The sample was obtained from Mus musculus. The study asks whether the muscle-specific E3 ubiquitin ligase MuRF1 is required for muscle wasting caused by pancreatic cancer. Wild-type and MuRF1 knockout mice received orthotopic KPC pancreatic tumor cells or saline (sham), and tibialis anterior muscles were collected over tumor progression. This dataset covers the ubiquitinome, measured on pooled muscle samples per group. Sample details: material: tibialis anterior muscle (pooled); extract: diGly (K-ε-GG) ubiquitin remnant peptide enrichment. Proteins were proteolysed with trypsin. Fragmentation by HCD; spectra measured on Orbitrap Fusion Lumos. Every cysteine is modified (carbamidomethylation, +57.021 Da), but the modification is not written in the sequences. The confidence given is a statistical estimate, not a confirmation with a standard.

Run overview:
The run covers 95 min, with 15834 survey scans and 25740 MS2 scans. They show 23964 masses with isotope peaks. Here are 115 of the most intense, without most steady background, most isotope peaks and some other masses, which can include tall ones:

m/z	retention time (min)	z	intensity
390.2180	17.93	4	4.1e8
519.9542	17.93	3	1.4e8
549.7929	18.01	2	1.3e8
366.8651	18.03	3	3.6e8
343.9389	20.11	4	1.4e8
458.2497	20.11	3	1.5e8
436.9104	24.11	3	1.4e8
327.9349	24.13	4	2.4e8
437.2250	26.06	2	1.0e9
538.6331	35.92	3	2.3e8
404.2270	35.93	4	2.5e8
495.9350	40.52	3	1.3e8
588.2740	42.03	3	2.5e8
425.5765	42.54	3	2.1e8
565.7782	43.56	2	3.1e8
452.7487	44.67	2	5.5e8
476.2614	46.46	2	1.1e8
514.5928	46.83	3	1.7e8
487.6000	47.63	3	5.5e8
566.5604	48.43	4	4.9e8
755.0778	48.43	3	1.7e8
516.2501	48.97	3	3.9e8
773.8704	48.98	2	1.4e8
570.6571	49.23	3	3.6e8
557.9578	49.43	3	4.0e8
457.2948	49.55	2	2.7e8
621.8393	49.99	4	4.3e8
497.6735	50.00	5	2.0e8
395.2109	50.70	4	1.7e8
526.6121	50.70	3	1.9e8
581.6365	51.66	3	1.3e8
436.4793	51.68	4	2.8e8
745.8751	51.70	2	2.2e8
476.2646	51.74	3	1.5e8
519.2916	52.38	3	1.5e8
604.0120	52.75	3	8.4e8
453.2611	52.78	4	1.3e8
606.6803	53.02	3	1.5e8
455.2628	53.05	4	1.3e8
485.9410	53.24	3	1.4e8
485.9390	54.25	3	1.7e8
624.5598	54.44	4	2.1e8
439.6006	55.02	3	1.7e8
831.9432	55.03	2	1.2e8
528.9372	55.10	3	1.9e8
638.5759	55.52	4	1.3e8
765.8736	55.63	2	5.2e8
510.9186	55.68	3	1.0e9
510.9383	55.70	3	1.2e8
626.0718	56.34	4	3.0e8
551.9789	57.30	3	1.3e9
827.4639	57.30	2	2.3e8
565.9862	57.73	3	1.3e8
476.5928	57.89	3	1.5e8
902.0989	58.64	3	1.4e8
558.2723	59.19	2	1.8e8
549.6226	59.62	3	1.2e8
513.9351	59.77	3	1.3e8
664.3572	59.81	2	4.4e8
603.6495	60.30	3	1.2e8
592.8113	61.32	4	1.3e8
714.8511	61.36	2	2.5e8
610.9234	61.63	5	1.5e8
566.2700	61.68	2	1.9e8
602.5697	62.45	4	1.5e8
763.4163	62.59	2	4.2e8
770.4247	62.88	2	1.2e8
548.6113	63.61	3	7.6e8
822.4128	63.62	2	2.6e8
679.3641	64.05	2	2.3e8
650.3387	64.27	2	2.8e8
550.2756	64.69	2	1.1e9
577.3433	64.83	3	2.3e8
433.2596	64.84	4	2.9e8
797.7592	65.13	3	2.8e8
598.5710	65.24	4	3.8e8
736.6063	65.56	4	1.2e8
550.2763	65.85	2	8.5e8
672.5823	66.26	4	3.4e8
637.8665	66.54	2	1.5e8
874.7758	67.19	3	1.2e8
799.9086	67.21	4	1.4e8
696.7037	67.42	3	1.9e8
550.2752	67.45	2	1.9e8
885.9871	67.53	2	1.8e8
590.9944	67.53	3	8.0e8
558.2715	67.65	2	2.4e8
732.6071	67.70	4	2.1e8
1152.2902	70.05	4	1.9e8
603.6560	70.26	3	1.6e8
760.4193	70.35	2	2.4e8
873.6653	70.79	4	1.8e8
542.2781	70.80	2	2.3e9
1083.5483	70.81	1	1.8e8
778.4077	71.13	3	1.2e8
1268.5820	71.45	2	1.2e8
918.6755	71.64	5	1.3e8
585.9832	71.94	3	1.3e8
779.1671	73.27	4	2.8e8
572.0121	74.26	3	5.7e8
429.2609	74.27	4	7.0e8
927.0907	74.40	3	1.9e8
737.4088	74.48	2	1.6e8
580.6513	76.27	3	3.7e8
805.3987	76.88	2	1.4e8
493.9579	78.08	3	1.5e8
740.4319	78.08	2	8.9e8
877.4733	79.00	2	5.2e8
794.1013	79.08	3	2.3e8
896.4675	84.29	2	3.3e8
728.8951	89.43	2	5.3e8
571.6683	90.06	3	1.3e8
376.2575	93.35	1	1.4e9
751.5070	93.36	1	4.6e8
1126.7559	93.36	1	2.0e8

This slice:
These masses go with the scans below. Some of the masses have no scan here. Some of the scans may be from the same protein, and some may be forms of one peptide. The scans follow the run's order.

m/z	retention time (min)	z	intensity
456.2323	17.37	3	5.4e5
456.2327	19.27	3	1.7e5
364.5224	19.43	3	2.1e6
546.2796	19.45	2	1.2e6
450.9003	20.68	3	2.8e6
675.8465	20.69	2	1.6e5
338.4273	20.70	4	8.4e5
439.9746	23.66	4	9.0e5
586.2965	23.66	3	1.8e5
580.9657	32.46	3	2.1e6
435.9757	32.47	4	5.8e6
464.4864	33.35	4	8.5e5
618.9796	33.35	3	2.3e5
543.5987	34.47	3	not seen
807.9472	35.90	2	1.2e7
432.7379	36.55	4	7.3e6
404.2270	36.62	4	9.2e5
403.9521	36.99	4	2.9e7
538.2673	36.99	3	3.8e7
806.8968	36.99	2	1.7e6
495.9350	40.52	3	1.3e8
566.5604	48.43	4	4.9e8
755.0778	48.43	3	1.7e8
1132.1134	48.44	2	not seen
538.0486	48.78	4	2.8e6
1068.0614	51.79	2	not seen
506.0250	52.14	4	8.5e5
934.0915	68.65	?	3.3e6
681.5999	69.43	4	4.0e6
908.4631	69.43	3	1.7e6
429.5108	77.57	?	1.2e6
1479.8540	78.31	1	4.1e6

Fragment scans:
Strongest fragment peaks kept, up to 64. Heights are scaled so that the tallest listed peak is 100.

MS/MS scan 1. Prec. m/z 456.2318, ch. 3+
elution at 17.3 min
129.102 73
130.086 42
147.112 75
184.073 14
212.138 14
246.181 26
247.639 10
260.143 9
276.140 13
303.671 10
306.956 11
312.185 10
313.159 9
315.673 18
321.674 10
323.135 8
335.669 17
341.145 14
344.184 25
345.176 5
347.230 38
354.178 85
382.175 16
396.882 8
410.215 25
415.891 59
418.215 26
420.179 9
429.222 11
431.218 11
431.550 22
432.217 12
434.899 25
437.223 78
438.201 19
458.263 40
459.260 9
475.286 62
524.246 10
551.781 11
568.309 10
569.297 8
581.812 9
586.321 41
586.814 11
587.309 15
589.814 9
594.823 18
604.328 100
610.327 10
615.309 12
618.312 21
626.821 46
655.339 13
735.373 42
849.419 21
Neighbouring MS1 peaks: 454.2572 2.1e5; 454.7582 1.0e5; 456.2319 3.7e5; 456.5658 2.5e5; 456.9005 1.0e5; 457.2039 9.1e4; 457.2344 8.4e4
Interpreted peaks:
  147.11 y1
  246.18 y2
  347.23 y3
  475.29 y4
  604.33 y5
  735.37 y6
  849.42 y7
  610.33 y9++
  276.14 b2
  129.10 y1-H2O
  130.09 y1-NH3
  458.26 y4-NH3
  586.32 y5-H2O
  587.31 y5-NH3
  212.14 b2-CH4SO
  434.90 p-CH4SO+++
Candidate sequences:
1. M(ox)KK(gg)NMEQTVK (0.75)
2. M(ox)K(gg)KNMEQTVK (0.25)

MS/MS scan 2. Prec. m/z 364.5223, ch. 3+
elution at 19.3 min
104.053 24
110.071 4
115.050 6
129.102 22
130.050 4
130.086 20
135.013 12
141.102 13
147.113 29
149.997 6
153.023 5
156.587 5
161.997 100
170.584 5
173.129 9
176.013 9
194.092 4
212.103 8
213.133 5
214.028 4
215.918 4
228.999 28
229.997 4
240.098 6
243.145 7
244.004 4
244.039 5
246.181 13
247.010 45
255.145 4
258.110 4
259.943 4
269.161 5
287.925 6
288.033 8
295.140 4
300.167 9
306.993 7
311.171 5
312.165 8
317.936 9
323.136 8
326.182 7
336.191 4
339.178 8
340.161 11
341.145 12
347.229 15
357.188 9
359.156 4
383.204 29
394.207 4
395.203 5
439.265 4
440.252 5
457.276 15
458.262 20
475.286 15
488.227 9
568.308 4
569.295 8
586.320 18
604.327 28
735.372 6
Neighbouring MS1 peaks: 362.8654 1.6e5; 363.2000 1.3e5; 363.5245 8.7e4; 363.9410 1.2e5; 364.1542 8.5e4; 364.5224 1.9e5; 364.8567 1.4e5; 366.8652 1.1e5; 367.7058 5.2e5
Interpreted peaks:
  147.11 y1
  246.18 y2
  347.23 y3
  475.29 y4
  604.33 y5
  735.37 y6
  357.19 b2
  488.23 b3
  129.10 y1-H2O
  130.09 y1-NH3
  457.28 y4-H2O
  458.26 y4-NH3
  586.32 y5-H2O
  339.18 b2-H2O
  340.16 b2-NH3
  170.58 b2-NH3++
  341.15 EQT-H2O internal
  359.16 EQT internal
  104.05 immonium M
Candidate sequences:
1. K(gg)NMEQTVK (0.99)

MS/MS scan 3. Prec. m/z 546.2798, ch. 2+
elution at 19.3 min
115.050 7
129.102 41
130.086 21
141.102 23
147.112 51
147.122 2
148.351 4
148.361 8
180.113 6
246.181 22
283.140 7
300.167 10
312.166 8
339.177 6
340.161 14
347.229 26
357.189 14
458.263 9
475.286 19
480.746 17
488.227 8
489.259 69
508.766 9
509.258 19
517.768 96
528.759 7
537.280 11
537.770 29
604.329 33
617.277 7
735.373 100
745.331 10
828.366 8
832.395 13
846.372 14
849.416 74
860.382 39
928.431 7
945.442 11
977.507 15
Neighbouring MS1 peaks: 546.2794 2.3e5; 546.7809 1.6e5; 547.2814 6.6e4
Same neutral mass as scan 2, at another charge and at about the same time. The peaks in common include that scan's b2, b3, y1, y2, y3, y4, y5 and y6.
Interpreted peaks:
  147.11 y1
  246.18 y2
  347.23 y3
  475.29 y4
  604.33 y5
  735.37 y6
  849.42 y7
  357.19 b2
  488.23 b3
  617.28 b4
  745.33 b5
  846.37 b6
  945.44 b7
  129.10 y1-H2O
  130.09 y1-NH3
  458.26 y4-NH3
  832.40 y7-NH3
  339.18 b2-H2O
  340.16 b2-NH3
  828.37 b6-H2O
  928.43 b7-NH3
  537.28 p-H2O++
  537.77 p-NH3++
Candidate sequences:
1. K(gg)NMEQTVK (0.99)

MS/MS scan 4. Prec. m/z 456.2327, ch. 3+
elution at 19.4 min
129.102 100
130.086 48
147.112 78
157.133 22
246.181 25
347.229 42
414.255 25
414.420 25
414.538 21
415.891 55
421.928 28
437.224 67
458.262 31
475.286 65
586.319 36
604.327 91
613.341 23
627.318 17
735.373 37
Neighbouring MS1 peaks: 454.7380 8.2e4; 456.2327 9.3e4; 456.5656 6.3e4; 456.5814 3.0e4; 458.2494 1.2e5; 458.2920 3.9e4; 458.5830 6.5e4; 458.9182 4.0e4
Relative to scan 2, this peptide measures about 275.13 Da heavier. Shared peaks include that scan's y1, y2, y3, y4, y5 and y6.
Interpreted peaks:
  147.11 y1
  246.18 y2
  347.23 y3
  475.29 y4
  604.33 y5
  735.37 y6
  129.10 y1-H2O
  130.09 y1-NH3
  458.26 y4-NH3
  586.32 y5-H2O
Candidate sequences:
1. M(ox)K(gg)KNMEQTVK (0.50)
2. M(ox)KK(gg)NMEQTVK (0.45)

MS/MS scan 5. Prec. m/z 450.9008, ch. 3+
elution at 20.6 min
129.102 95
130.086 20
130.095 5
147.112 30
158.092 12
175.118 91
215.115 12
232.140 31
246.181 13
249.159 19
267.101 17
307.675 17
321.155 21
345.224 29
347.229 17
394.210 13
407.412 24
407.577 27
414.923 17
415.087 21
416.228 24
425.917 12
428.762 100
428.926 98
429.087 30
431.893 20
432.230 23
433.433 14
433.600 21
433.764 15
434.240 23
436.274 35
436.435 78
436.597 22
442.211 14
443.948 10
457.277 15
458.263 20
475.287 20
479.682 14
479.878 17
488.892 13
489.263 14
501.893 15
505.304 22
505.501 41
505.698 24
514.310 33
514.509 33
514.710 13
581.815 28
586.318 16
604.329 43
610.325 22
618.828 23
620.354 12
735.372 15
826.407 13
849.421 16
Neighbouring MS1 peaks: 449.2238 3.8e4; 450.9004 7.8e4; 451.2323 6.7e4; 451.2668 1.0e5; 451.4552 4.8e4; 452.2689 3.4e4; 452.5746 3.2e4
Against scan 2, the neutral mass is about 259.14 Da heavier. The peaks in common include scan 2's y1, y2, y3, y4, y5 and y6.
Interpreted peaks:
  147.11 y1
  246.18 y2
  347.23 y3
  475.29 y4
  604.33 y5
  735.37 y6
  849.42 y7
  489.26 y8++
  610.33 y9++
  129.10 y1-H2O
  130.09 y1-NH3
  457.28 y4-H2O
  458.26 y4-NH3
  586.32 y5-H2O
Candidate sequences:
1. MK(gg)KNMEQTVK (0.75)
2. MKK(gg)NMEQTVK (0.25)

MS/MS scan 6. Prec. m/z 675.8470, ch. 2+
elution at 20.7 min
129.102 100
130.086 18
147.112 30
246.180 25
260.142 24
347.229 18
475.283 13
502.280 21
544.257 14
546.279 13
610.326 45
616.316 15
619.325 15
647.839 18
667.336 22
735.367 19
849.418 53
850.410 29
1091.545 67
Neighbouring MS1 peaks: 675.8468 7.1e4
Compared with scan 2, this peptide measures about 259.13 Da heavier. The peaks in common include scan 2's y1, y2, y3, y4 and y6. Moved by the same mass: scan 2's b2 to 616.32 (b4 here).
Interpreted peaks:
  147.11 y1
  246.18 y2
  347.23 y3
  475.28 y4
  735.37 y6
  849.42 y7
  1091.55 y8
  546.28 y8++
  610.33 y9++
  260.14 b2
  502.28 b3
  616.32 b4
  129.10 y1-H2O
  130.09 y1-NH3
  544.26 b8-H2O++
  667.34 p-NH3++
Candidate sequences:
1. MKK(gg)NMEQTVK (0.99)

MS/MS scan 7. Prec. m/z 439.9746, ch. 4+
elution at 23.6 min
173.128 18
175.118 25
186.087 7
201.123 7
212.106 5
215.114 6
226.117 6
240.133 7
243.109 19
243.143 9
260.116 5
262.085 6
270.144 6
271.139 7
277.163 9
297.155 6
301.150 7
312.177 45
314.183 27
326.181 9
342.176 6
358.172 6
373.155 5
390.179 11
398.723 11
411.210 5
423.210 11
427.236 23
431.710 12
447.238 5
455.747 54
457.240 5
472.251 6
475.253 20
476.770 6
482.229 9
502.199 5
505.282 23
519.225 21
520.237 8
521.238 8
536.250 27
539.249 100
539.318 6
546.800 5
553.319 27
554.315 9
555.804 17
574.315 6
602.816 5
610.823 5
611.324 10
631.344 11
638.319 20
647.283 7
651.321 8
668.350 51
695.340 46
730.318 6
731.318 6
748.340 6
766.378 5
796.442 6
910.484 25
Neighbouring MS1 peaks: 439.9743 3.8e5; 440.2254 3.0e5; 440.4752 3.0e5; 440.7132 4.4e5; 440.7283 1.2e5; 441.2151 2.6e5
Interpreted peaks:
  175.12 y1
  312.18 y2
  553.32 y4
  277.16 y4++
  668.35 y5
  910.48 y6
  455.75 y6++
  505.28 y7++
  555.80 y8++
  243.14 b2
  390.18 b3
  519.23 b4
  260.12 b4++
  647.28 b5
  748.34 b6
  423.21 y3-NH3
  212.11 y3-NH3++
  651.32 y5-NH3
  447.24 y6-NH3++
  546.80 y8-H2O++
  610.82 y9-H2O++
  611.32 y9-NH3++
  226.12 b2-NH3
  326.18 b3-CH4SO
  373.16 b3-NH3
  502.20 b4-NH3
  730.32 b6-H2O
  173.13 TV-CO internal
  201.12 TV internal
  262.09 NM(ox) internal
  358.17 K(gg)D internal
  457.24 VK(gg)D internal
Candidate sequences:
1. KNM(ox)EQTVK(gg)DLQHR (0.99)
Likely interfering peptide: GGAGVGSM(ox)TK (2+, m/z 440.71): b3 186.09, b4 243.11, b5 342.18, y4 482.23, y5 539.25, y6 638.32, y7 695.34, y8 766.38

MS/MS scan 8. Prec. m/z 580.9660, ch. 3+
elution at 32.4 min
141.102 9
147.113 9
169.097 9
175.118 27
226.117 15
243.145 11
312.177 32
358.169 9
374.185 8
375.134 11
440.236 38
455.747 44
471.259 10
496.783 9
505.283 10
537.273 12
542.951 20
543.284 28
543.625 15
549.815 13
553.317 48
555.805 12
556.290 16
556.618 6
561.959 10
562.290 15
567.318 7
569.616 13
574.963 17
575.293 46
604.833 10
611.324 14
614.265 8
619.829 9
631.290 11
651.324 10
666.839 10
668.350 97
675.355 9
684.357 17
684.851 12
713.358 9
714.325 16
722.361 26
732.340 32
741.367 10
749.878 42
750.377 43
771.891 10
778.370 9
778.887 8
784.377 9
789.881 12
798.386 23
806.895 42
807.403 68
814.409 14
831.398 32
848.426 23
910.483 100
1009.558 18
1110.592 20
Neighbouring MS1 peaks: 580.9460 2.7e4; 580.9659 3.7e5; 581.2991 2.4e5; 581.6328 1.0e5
Against scan 7, the neutral mass is about 15.99 Da lighter. Recurring here: that scan's y1, y2, y4, y5, y6, y6++, y7++ and y8++. Moved by the same mass: that scan's b3 to 374.19, b5 to 631.29, b6 to 732.34.
Interpreted peaks:
  175.12 y1
  312.18 y2
  440.24 y3
  553.32 y4
  668.35 y5
  910.48 y6
  455.75 y6++
  1009.56 y7
  505.28 y7++
  1110.59 y8
  555.81 y8++
  619.83 y9++
  684.36 y10++
  749.88 y11++
  806.90 y12++
  243.15 b2
  374.19 b3
  631.29 b5
  732.34 b6
  831.40 b7
  537.27 b8++
  651.32 b10++
  611.32 y9-NH3++
  675.36 y10-H2O++
  741.37 y11-NH3++
  798.39 y12-NH3++
  226.12 b2-NH3
  614.27 b5-NH3
  714.33 b6-H2O
  574.96 p-H2O+++
  575.29 p-NH3+++
  358.17 K(gg)D internal
  375.13 NME internal
  471.26 K(gg)DL internal
  750.38 y11++ iso1
  807.40 y12++ iso1
Candidate sequences:
1. KNMEQTVK(gg)DLQHR (0.99)

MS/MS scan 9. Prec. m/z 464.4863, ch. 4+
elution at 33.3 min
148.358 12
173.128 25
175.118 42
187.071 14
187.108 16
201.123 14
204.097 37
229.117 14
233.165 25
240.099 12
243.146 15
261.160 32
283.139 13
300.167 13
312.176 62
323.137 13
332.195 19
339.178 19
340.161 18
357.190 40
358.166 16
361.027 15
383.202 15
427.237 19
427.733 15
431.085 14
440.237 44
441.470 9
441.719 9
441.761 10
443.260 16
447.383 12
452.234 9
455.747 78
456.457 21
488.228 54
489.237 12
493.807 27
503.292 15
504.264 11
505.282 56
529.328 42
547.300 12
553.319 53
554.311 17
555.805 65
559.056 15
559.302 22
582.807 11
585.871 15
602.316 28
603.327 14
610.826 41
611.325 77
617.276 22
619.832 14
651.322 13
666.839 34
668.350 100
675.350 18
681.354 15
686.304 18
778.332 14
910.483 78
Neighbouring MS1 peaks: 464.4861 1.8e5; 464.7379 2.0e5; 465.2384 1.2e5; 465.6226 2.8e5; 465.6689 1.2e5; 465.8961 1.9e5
Compared with scan 8, this peptide measures about 114.04 Da heavier. The peaks in common include scan 8's y3, y4, y5, y6, y6++, y7++, y8++ and y9++. Moved by the same mass: scan 8's b2 to 357.19, b3 to 488.23.
Interpreted peaks:
  175.12 y1
  312.18 y2
  440.24 y3
  553.32 y4
  668.35 y5
  910.48 y6
  455.75 y6++
  505.28 y7++
  555.81 y8++
  619.83 y9++
  357.19 b2
  488.23 b3
  617.28 b4
  651.32 y5-NH3
  547.30 y8-NH3++
  610.83 y9-H2O++
  611.33 y9-NH3++
  675.35 y10-H2O++
  339.18 b2-H2O
  340.16 b2-NH3
  173.13 TV-CO internal
  201.12 TV internal
  229.12 DL internal
  443.26 TVK(gg) internal
Candidate sequences:
1. K(gg)NMEQTVK(gg)DLQHR (0.90)

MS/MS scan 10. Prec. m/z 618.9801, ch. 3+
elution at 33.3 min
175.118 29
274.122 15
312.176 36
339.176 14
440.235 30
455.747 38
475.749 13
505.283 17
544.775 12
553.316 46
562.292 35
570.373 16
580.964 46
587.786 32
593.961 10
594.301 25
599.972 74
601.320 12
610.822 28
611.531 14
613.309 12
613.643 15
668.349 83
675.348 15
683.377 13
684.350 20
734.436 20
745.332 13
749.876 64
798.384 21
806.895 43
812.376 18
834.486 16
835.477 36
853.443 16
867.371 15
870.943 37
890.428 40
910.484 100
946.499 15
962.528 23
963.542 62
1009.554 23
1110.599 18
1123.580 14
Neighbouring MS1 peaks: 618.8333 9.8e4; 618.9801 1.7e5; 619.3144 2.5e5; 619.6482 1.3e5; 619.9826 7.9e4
Same neutral mass as scan 9, at another charge and at about the same time. Shared peaks include that scan's y1, y2, y3, y4, y5, y6, y6++ and y7++.
Interpreted peaks:
  175.12 y1
  312.18 y2
  440.24 y3
  553.32 y4
  668.35 y5
  910.48 y6
  455.75 y6++
  1009.55 y7
  505.28 y7++
  1110.60 y8
  684.35 y10++
  749.88 y11++
  806.90 y12++
  745.33 b5
  594.30 b8++
  610.82 y9-H2O++
  675.35 y10-H2O++
  798.38 y12-NH3++
  339.18 b2-H2O
  613.31 p-NH3+++
  613.64 p-NH3+++ iso1
Candidate sequences:
1. K(gg)NMEQTVK(gg)DLQHR (0.90)

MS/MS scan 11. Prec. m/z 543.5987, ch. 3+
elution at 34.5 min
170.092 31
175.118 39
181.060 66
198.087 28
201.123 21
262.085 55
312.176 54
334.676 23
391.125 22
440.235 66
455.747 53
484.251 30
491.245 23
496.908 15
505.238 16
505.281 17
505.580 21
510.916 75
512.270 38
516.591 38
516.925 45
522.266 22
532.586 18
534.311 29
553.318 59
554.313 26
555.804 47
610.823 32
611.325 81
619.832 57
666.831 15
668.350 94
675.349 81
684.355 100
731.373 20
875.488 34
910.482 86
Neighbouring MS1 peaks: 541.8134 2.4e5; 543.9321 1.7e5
Relative to scan 7, the neutral mass is about 128.10 Da lighter. Recurring here: scan 7's y1, y2, y4, y5, y6, y6++, y7++ and y8++. Moved by the same mass: that scan's b3 to 262.09 (b2 here), b4 to 391.13 (b3 here).
Interpreted peaks:
  175.12 y1
  312.18 y2
  440.24 y3
  553.32 y4
  668.35 y5
  334.68 y5++
  910.48 y6
  455.75 y6++
  505.28 y7++
  555.80 y8++
  619.83 y9++
  684.36 y10++
  505.58 y11+++
  262.09 b2
  391.13 b3
  610.82 y9-H2O++
  611.33 y9-NH3++
  675.35 y10-H2O++
  198.09 b2-CH4SO
  522.27 p-CH4SO+++
  201.12 TV internal
Candidate sequences:
1. NM(ox)EQTVK(gg)DLQHR (0.99)

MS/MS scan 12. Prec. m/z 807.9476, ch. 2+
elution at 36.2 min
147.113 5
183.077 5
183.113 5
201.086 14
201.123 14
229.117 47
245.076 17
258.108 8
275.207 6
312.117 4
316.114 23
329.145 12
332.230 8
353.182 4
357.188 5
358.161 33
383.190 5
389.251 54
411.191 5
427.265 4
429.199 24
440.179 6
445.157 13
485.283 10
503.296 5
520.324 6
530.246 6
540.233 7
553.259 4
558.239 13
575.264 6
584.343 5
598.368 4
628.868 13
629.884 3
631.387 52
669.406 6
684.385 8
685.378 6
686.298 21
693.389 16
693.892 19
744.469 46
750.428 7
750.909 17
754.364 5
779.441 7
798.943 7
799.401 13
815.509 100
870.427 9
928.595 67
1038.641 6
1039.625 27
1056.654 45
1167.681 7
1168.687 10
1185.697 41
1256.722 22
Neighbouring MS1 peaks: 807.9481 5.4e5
Interpreted peaks:
  147.11 y1
  275.21 y2
  332.23 y3
  389.25 y4
  631.39 y5
  744.47 y6
  815.51 y7
  928.60 y8
  1056.65 y9
  1185.70 y10
  1256.72 y11
  628.87 y11++
  693.39 y12++
  750.91 y13++
  229.12 b2
  358.16 b3
  429.20 b4
  558.24 b5
  686.30 b6
  870.43 b8
  1039.63 y9-NH3
  520.32 y9-NH3++
  1167.68 y10-H2O
  1168.69 y10-NH3
  584.34 y10-H2O++
  684.39 y12-H2O++
  411.19 b4-H2O
  540.23 b5-H2O
  201.12 a2
  530.25 a5
  798.94 p-NH3++
  183.08 EA-H2O internal
  201.09 EA internal
  245.08 DE internal
  258.11 EQ internal
  316.11 DEA internal
  329.15 AEQ internal
  357.19 K(gg)GG internal
  427.27 ALK(gg) internal
  445.16 DEAE internal
  485.28 K(gg)GGK internal
  693.89 y12++ iso1
Candidate sequences:
1. LDEAEQLALK(gg)GGKK picked at isotope +1 (0.50)
2. LDEAEQIALK(gg)GGKK picked at isotope +1 (0.50)

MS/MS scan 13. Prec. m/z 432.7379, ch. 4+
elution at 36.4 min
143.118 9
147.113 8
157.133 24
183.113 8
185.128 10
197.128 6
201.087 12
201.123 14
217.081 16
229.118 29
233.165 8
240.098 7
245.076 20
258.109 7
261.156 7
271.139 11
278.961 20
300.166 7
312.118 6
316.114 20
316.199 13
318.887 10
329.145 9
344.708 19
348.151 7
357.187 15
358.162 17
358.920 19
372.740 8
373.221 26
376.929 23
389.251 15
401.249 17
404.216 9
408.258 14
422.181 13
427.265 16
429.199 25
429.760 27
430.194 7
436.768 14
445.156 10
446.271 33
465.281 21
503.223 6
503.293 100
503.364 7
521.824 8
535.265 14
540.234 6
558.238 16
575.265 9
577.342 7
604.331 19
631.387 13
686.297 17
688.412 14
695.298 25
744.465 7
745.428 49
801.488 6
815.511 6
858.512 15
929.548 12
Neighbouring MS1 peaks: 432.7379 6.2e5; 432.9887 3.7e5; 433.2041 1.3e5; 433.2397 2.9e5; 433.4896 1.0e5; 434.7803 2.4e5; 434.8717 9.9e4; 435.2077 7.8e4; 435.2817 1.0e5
Interpreted peaks:
  147.11 y1
  389.25 y2
  446.27 y3
  503.29 y4
  745.43 y5
  373.22 y5++
  858.51 y6
  429.76 y6++
  929.55 y7
  465.28 y7++
  521.82 y8++
  229.12 b2
  358.16 b3
  429.20 b4
  558.24 b5
  686.30 b6
  577.34 y9-NH3++
  540.23 b5-H2O
  201.12 a2
  157.13 LA-CO internal
  185.13 LA internal
  201.09 EA internal
  217.08 DE-CO internal
  240.10 EQ-H2O internal
  245.08 DE internal
  258.11 EQ internal
  300.17 K(gg)G internal
  316.11 DEA internal
  329.15 AEQ internal
  357.19 K(gg)GG internal
  427.27 ALK(gg) internal
  445.16 DEAE internal
Candidate sequences:
1. LDEAEQLALK(gg)GGK(gg)K (0.45)
2. LDEAEQIALK(gg)GGK(gg)K (0.45)

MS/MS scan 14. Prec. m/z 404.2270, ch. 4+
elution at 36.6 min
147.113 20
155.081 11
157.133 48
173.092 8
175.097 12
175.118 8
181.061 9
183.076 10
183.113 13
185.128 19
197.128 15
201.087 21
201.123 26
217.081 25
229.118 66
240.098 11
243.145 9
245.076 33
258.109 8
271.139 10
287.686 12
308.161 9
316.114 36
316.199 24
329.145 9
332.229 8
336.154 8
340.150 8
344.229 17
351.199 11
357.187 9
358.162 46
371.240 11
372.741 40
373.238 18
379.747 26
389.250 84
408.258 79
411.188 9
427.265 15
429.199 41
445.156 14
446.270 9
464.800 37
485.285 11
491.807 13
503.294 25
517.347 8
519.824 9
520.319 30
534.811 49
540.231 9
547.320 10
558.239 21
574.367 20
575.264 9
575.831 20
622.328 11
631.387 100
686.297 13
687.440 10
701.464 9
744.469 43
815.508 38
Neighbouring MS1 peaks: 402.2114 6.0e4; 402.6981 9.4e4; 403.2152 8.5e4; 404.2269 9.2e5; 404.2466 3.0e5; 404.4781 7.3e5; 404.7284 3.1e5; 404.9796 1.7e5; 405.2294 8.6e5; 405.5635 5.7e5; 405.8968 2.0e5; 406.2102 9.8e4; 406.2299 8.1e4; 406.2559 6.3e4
Interpreted peaks:
  147.11 y1
  389.25 y2
  446.27 y3
  503.29 y4
  631.39 y5
  316.20 y5++
  744.47 y6
  372.74 y6++
  815.51 y7
  408.26 y7++
  464.80 y8++
  229.12 b2
  358.16 b3
  429.20 b4
  558.24 b5
  686.30 b6
  371.24 y2-H2O
  485.29 y4-H2O
  520.32 y9-NH3++
  340.15 b3-H2O
  411.19 b4-H2O
  540.23 b5-H2O
  201.12 a2
  157.13 LA-CO internal
  173.09 EA-CO internal
  183.08 EA-H2O internal
  185.13 LA internal
  201.09 EA internal
  217.08 DE-CO internal
  240.10 EQ-H2O internal
  243.15 KGG internal
  245.08 DE internal
  258.11 EQ internal
  316.11 DEA internal
  329.15 AEQ internal
  357.19 GGK(gg) internal
  445.16 DEAE internal
Candidate sequences:
1. LDEAEQLALKGGK(gg)K (0.40)
2. LDEAEQIALKGGK(gg)K (0.40)
3. LDEAEQLALK(gg)GGKK (0.15)

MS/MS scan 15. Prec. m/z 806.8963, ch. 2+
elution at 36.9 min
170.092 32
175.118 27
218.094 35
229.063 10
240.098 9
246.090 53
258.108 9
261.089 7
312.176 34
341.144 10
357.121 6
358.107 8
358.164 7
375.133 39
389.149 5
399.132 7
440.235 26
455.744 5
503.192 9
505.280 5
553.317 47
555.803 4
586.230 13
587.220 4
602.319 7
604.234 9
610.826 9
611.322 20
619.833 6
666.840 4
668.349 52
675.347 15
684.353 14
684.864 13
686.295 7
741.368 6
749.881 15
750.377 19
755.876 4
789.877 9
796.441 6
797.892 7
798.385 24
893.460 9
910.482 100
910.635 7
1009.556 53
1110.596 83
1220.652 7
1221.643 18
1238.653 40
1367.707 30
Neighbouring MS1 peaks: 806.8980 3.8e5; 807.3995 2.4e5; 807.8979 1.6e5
Relative to scan 11, this peptide measures about 16.00 Da lighter. The peaks in common include scan 11's y4, y5, y6, y6++, y7++, y8++, y9++ and y10++. Moved by the same mass: that scan's b2 to 246.09, b3 to 375.13.
Interpreted peaks:
  175.12 y1
  312.18 y2
  440.24 y3
  553.32 y4
  668.35 y5
  910.48 y6
  455.74 y6++
  1009.56 y7
  505.28 y7++
  1110.60 y8
  555.80 y8++
  1238.65 y9
  619.83 y9++
  1367.71 y10
  684.35 y10++
  749.88 y11++
  246.09 b2
  375.13 b3
  503.19 b4
  604.23 b5
  893.46 y6-NH3
  1220.65 y9-H2O
  1221.64 y9-NH3
  610.83 y9-H2O++
  611.32 y9-NH3++
  675.35 y10-H2O++
  741.37 y11-NH3++
  229.06 b2-NH3
  357.12 b3-H2O
  358.11 b3-NH3
  586.23 b5-H2O
  587.22 b5-NH3
  218.09 a2
  797.89 p-H2O++
  798.39 p-NH3++
  240.10 EQ-H2O internal
  258.11 EQ internal
  261.09 ME internal
  389.15 MEQ internal
  750.38 y11++ iso1
Candidate sequences:
1. NMEQTVK(gg)DLQHR (0.99)

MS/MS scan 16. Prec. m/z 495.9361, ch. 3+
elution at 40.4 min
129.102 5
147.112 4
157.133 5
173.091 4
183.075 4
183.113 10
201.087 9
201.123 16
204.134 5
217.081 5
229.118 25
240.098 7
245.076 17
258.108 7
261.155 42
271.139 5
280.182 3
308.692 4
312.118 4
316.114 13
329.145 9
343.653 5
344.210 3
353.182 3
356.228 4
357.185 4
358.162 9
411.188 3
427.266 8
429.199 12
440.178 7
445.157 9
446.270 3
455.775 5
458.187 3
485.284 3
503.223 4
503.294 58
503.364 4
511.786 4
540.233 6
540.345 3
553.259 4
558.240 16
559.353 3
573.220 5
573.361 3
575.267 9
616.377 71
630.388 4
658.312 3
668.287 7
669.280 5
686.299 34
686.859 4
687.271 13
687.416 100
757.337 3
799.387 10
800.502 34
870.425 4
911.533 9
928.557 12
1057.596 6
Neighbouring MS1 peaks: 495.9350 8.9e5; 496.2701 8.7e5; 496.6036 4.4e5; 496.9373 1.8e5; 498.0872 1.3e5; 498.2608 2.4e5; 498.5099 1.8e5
Interpreted peaks:
  147.11 y1
  204.13 y2
  261.16 y3
  503.29 y4
  616.38 y5
  308.69 y5++
  687.42 y6
  344.21 y6++
  800.50 y7
  928.56 y8
  1057.60 y9
  686.86 y12++
  229.12 b2
  358.16 b3
  429.20 b4
  558.24 b5
  686.30 b6
  799.39 b7
  870.43 b8
  129.10 y1-H2O
  485.28 y4-H2O
  911.53 y8-NH3
  411.19 b4-H2O
  540.23 b5-H2O
  668.29 b6-H2O
  669.28 b6-NH3
  201.12 a2
  173.09 EA-CO internal
  183.08 EA-H2O internal
  201.09 EA internal
  217.08 DE-CO internal
  240.10 EQ-H2O internal
  245.08 DE internal
  258.11 EQ internal
  316.11 DEA internal
  329.15 AEQ internal
  356.23 LK(gg) internal
  357.19 K(gg)GG internal
  427.27 ALK(gg) internal
  445.16 DEAE internal
  458.19 EAEQ internal
Candidate sequences:
1. LDEAEQLALK(gg)GGK (0.50)
2. LDEAEQIALK(gg)GGK (0.50)

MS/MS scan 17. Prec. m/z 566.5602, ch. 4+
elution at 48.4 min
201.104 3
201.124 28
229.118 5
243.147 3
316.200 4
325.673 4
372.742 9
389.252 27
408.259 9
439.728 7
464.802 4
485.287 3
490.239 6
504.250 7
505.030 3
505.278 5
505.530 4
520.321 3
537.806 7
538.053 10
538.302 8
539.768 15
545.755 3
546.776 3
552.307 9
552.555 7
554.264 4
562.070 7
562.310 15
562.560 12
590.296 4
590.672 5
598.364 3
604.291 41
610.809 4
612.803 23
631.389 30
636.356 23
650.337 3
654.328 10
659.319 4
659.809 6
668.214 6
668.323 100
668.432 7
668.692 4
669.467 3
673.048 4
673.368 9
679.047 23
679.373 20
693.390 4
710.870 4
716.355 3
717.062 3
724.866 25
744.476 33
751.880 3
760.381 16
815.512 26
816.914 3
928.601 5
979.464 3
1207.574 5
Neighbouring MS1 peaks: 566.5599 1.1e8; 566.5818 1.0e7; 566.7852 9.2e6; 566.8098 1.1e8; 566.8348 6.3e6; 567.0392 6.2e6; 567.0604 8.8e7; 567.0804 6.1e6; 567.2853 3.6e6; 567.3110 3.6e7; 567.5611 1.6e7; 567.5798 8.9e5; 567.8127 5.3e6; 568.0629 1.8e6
Interpreted peaks:
  389.25 y4
  631.39 y5
  316.20 y5++
  744.48 y6
  372.74 y6++
  815.51 y7
  408.26 y7++
  928.60 y8
  464.80 y8++
  693.39 y12++
  590.67 y15+++
  636.36 y16+++
  679.05 y17+++
  537.81 y18++++
  229.12 b2
  650.34 b5
  325.67 b5++
  439.73 b7++
  504.25 b8++
  539.77 b9++
  1207.57 b10
  604.29 b10++
  668.32 b11++
  724.87 b12++
  760.38 b13++
  816.91 b14++
  520.32 y9-NH3++
  659.32 b11-H2O++
  659.81 b11-NH3++
  716.36 b12-NH3++
  201.12 a2
  562.31 p-NH3++++
  243.15 GGK internal
  485.29 K(gg)GGK internal
  538.05 y18++++ iso1
  538.30 y18++++ iso2
  562.56 p-NH3++++ iso1
Candidate sequences:
1. DLQHRLDEAEQLALK(gg)GGKK (0.40)
2. DLQHRLDEAEQIALK(gg)GGKK (0.40)
3. DLQHRLDEAEQLALKGGK(gg)K (0.15)

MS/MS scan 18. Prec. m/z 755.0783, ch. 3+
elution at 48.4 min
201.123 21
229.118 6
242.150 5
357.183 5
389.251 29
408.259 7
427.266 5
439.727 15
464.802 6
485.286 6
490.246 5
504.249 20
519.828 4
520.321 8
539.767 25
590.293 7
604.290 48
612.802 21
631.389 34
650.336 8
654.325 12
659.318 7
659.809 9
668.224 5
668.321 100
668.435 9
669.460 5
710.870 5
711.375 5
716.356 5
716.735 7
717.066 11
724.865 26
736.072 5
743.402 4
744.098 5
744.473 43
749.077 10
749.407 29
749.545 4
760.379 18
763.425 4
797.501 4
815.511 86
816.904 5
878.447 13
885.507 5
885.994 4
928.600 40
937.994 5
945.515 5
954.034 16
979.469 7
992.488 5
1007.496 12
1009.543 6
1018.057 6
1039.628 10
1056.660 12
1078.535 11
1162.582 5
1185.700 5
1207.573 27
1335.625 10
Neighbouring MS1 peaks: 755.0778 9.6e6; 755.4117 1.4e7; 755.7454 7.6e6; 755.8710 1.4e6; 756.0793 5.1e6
Interpreted peaks:
  389.25 y4
  631.39 y5
  744.47 y6
  815.51 y7
  408.26 y7++
  928.60 y8
  464.80 y8++
  1056.66 y9
  1185.70 y10
  885.51 y15++
  954.03 y16++
  1018.06 y17++
  716.74 y18+++
  229.12 b2
  357.18 b3
  650.34 b5
  763.43 b6
  878.45 b7
  439.73 b7++
  1007.50 b8
  504.25 b8++
  1078.54 b9
  539.77 b9++
  1207.57 b10
  604.29 b10++
  1335.63 b11
  668.32 b11++
  724.87 b12++
  760.38 b13++
  937.99 b15++
  1039.63 y9-NH3
  520.32 y9-NH3++
  945.52 y16-NH3++
  1009.54 y17-NH3++
  659.32 b11-H2O++
  659.81 b11-NH3++
  716.36 b12-NH3++
  201.12 a2
  749.08 p-H2O+++
  749.41 p-NH3+++
  242.15 LQ internal
  427.27 ALK(gg) internal
  485.29 K(gg)GGK internal
  717.07 y18+++ iso1
Candidate sequences:
1. DLQHRLDEAEQLALK(gg)GGKK (0.30)
2. DLQHRLDEAEQIALK(gg)GGKK (0.30)
3. DLQHRLDEAEQLALKGGK(gg)K (0.20)
4. DLQHRLDEAEQLALKGGKK(gg) (0.15)

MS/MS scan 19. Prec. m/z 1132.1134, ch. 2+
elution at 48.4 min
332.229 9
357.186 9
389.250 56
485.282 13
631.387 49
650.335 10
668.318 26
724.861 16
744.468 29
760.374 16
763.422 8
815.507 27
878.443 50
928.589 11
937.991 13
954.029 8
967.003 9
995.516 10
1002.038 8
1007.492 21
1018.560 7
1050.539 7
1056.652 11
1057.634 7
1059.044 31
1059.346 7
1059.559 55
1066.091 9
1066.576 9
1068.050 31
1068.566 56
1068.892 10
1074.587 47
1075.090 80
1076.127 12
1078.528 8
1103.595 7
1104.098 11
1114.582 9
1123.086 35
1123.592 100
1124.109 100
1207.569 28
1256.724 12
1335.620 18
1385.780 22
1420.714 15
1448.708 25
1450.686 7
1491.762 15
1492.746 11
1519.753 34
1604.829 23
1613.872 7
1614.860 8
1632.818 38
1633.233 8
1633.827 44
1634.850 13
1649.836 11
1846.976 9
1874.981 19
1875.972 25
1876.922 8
Interpreted peaks:
  332.23 y3
  389.25 y4
  631.39 y5
  744.47 y6
  815.51 y7
  928.59 y8
  1056.65 y9
  1256.72 y11
  1385.78 y12
  1613.87 y14
  954.03 y16++
  1074.59 y18++
  650.34 b5
  763.42 b6
  878.44 b7
  1007.49 b8
  1078.53 b9
  1207.57 b10
  1335.62 b11
  668.32 b11++
  1448.71 b12
  724.86 b12++
  1519.75 b13
  760.37 b13++
  1632.82 b14
  1874.98 b15
  937.99 b15++
  1059.04 b18++
  1066.09 y18-NH3++
  1050.54 b18-NH3++
  1420.71 a12
  1604.83 a14
  1846.98 a15
  1123.09 p-H2O++
  1123.59 p-NH3++
  357.19 K(gg)GG internal
  485.28 K(gg)GGK internal
  1075.09 y18++ iso1
  1633.83 b14 iso1
  1875.97 b15 iso1
Candidate sequences:
1. DLQHRLDEAEQLALK(gg)GGKK (0.50)
2. DLQHRLDEAEQIALK(gg)GGKK (0.50)

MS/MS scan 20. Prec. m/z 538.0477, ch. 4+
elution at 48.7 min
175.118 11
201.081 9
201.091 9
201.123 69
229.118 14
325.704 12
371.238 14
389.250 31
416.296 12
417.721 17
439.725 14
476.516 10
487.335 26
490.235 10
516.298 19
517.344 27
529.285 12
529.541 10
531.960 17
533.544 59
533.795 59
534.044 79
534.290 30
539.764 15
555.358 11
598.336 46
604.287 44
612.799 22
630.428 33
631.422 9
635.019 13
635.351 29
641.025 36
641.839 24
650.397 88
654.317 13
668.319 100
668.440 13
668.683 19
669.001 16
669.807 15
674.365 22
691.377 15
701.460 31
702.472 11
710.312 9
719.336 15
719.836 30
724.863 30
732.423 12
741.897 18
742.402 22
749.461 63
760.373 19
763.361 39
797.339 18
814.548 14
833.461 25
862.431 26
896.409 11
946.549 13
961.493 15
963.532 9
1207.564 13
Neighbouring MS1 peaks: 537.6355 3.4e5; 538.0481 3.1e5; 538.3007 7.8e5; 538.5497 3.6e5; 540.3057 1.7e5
Interpreted peaks:
  389.25 y4
  517.34 y5
  630.43 y6
  701.46 y7
  814.55 y8
  598.34 y16+++
  641.03 y17+++
  229.12 b2
  439.73 b7++
  539.76 b9++
  1207.56 b10
  604.29 b10++
  668.32 b11++
  724.86 b12++
  760.37 b13++
  371.24 y4-H2O
  201.12 a2
  533.54 p-H2O++++
  533.80 p-NH3++++
  534.04 p-NH3++++ iso1
  534.29 p-NH3++++ iso2
Candidate sequences:
1. DLQHRLDEAEQLALKGGKK (0.50)
2. DLQHRLDEAEQIALKGGKK (0.50)

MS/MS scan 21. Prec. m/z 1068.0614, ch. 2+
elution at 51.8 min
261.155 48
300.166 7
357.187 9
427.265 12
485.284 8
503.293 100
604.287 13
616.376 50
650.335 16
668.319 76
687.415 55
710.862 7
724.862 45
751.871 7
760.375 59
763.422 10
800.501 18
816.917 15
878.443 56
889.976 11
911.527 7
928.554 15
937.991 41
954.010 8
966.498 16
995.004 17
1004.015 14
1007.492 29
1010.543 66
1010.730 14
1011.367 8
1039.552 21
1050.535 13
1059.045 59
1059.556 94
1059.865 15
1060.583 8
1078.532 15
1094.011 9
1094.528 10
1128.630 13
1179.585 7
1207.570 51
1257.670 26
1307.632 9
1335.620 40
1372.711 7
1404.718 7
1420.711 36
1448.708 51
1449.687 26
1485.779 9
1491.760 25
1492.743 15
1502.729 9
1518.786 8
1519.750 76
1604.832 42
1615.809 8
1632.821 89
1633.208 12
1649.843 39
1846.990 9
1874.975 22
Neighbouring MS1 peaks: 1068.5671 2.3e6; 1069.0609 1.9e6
Interpreted peaks:
  261.16 y3
  503.29 y4
  616.38 y5
  687.42 y6
  800.50 y7
  928.55 y8
  1128.63 y10
  1257.67 y11
  1372.71 y12
  1485.78 y13
  889.98 y15++
  954.01 y16++
  1010.54 y17++
  650.34 b5
  763.42 b6
  878.44 b7
  1007.49 b8
  1078.53 b9
  1207.57 b10
  604.29 b10++
  1335.62 b11
  668.32 b11++
  1448.71 b12
  724.86 b12++
  1519.75 b13
  760.38 b13++
  1632.82 b14
  816.92 b14++
  1874.98 b15
  937.99 b15++
  966.50 b16++
  995.00 b17++
  485.28 y4-H2O
  911.53 y8-NH3
  1502.73 b13-NH3
  751.87 b13-NH3++
  1615.81 b14-NH3
  1050.54 a9
  1307.63 a11
  1420.71 a12
  1491.76 a13
  1604.83 a14
  1059.05 p-H2O++
  1059.56 p-NH3++
  300.17 K(gg)G internal
  357.19 K(gg)GG internal
  427.27 ALK(gg) internal
Candidate sequences:
1. DLQHRLDEAEQLALK(gg)GGK (0.50)
2. DLQHRLDEAEQIALK(gg)GGK (0.50)

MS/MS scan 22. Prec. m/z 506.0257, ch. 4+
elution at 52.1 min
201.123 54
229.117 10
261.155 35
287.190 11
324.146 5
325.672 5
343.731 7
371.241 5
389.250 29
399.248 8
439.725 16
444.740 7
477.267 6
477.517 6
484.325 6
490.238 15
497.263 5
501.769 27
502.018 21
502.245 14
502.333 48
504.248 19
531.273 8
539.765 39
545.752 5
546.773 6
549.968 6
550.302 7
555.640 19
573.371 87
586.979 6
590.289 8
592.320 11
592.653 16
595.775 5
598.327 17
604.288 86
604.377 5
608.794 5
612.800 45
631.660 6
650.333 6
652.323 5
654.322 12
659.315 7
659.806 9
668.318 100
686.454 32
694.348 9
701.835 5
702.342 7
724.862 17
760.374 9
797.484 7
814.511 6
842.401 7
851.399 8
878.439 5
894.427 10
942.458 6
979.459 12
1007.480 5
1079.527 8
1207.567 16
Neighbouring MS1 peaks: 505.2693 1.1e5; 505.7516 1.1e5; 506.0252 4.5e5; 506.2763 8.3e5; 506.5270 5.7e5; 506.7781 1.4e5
Interpreted peaks:
  261.16 y3
  389.25 y4
  502.33 y5
  573.37 y6
  287.19 y6++
  686.45 y7
  343.73 y7++
  814.51 y8
  555.64 y15+++
  598.33 y16+++
  477.27 y17++++
  229.12 b2
  650.33 b5
  325.67 b5++
  878.44 b7
  439.73 b7++
  1007.48 b8
  504.25 b8++
  539.77 b9++
  1207.57 b10
  604.29 b10++
  668.32 b11++
  724.86 b12++
  760.37 b13++
  371.24 y4-H2O
  797.48 y8-NH3
  399.25 y8-NH3++
  595.78 b10-NH3++
  659.32 b11-H2O++
  659.81 b11-NH3++
  201.12 a2
  501.77 p-NH3++++
  477.52 y17++++ iso1
  502.02 p-NH3++++ iso1
Candidate sequences:
1. DLQHRLDEAEQLALKGGK (0.50)
2. DLQHRLDEAEQIALKGGK (0.50)

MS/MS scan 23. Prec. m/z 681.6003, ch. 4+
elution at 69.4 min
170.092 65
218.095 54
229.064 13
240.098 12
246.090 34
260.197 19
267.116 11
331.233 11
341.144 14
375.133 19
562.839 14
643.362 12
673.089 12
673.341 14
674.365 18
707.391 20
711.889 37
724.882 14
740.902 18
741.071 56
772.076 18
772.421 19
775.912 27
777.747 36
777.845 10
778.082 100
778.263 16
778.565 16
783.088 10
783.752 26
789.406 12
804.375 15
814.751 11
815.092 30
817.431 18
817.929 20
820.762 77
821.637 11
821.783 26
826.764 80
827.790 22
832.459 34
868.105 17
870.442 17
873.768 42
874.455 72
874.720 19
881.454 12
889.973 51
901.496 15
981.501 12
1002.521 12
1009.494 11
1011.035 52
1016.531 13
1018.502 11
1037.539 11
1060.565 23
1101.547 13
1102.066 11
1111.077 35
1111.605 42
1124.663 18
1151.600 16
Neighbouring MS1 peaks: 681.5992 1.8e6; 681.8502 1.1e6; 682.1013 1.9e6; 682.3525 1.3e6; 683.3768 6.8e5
Against scan 15, the neutral mass is about 1110.59 Da heavier. Shared peaks include scan 15's b2 and b3. Shifted by that mass, divided by the ion's charge: that scan's y6++ to 1011.04 (y16++ here), y7++ to 1060.57 (y17++ here).
Interpreted peaks:
  260.20 y2
  331.23 y3
  901.50 y8
  1016.53 y9
  643.36 y11++
  711.89 y12++
  775.91 y13++
  832.46 y14++
  889.97 y15++
  1011.04 y16++
  674.37 y16+++
  1060.57 y17++
  707.39 y17+++
  741.07 y18+++
  783.75 y19+++
  826.76 y20+++
  870.44 y21+++
  246.09 b2
  375.13 b3
  1111.61 y10-H2O
  881.45 y15-NH3++
  1002.52 y16-NH3++
  229.06 b2-NH3
  218.10 a2
Candidate sequences:
1. NMEQTVK(gg)DLQHRLDEAEQLALK (0.99)

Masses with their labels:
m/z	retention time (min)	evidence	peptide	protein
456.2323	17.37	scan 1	M(ox)KK(gg)NMEQTVK (site uncertain)	Myh4 (or a close relative)
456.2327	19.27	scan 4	M(ox)K(gg)KNMEQTVK (site uncertain)	Myh4 (or a close relative)
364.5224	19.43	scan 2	K(gg)NMEQTVK	Myh4 (or a close relative)
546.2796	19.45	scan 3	K(gg)NMEQTVK	Myh4 (or a close relative)
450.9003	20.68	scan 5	MK(gg)KNMEQTVK (site uncertain)	Myh4 (or a close relative)
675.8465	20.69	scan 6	MKK(gg)NMEQTVK	Myh4 (or a close relative)
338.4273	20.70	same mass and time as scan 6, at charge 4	MKK(gg)NMEQTVK	Myh4 (or a close relative)
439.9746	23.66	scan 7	KNM(ox)EQTVK(gg)DLQHR	Myh4 (or a close relative)
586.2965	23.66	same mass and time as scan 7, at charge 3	KNM(ox)EQTVK(gg)DLQHR	Myh4 (or a close relative)
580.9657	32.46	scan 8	KNMEQTVK(gg)DLQHR	Myh4 (or a close relative)
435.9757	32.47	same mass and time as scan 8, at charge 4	KNMEQTVK(gg)DLQHR	Myh4 (or a close relative)
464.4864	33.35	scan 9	K(gg)NMEQTVK(gg)DLQHR	Myh4 (or a close relative)
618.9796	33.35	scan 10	K(gg)NMEQTVK(gg)DLQHR	Myh4 (or a close relative)
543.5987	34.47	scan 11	NM(ox)EQTVK(gg)DLQHR	Myh4 (or a close relative)
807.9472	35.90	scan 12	LDEAEQLALK(gg)GGKK picked at isotope +1 (I or L uncertain)	Myh4 (or a close relative)
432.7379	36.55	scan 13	LDEAEQLALK(gg)GGK(gg)K (I or L uncertain)	Myh4 (or a close relative)
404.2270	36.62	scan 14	LDEAEQLALKGGK(gg)K (site uncertain)	Myh4 (or a close relative)
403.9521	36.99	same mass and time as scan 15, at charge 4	NMEQTVK(gg)DLQHR	Myh4 (or a close relative)
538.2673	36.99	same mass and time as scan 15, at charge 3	NMEQTVK(gg)DLQHR	Myh4 (or a close relative)
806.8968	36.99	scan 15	NMEQTVK(gg)DLQHR	Myh4 (or a close relative)
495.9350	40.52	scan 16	LDEAEQLALK(gg)GGK (I or L uncertain)	Myh4 (or a close relative)
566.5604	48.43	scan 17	DLQHRLDEAEQLALK(gg)GGKK (site uncertain)	Myh4 (or a close relative)
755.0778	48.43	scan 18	DLQHRLDEAEQLALK(gg)GGKK (site uncertain)	Myh4 (or a close relative)
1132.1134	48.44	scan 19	DLQHRLDEAEQLALK(gg)GGKK (I or L uncertain)	Myh4 (or a close relative)
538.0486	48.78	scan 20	DLQHRLDEAEQLALKGGKK (I or L uncertain)	Myh4 (or a close relative)
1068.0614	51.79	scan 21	DLQHRLDEAEQLALK(gg)GGK (I or L uncertain)	Myh4 (or a close relative)
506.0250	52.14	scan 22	DLQHRLDEAEQLALKGGK (I or L uncertain)	Myh4 (or a close relative)
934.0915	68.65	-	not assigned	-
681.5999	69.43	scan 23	NMEQTVK(gg)DLQHRLDEAEQLALK	Myh4 (or a close relative)
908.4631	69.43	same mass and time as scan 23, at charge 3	NMEQTVK(gg)DLQHRLDEAEQLALK	Myh4 (or a close relative)
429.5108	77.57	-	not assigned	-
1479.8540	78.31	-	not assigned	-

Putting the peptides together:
- Scans 1, 2, 3, 4, 5, 6, 7, 8, 9, 10, 11, 12, 13, 14, 15, 16, 17, 18, 19, 20, 21, 22 and 23: 9 peptides of Myosin-4 (Myh4, Q5SX39). These scans cover residues 1786-1814 of its 1939 residues. Each could also come from a close relative.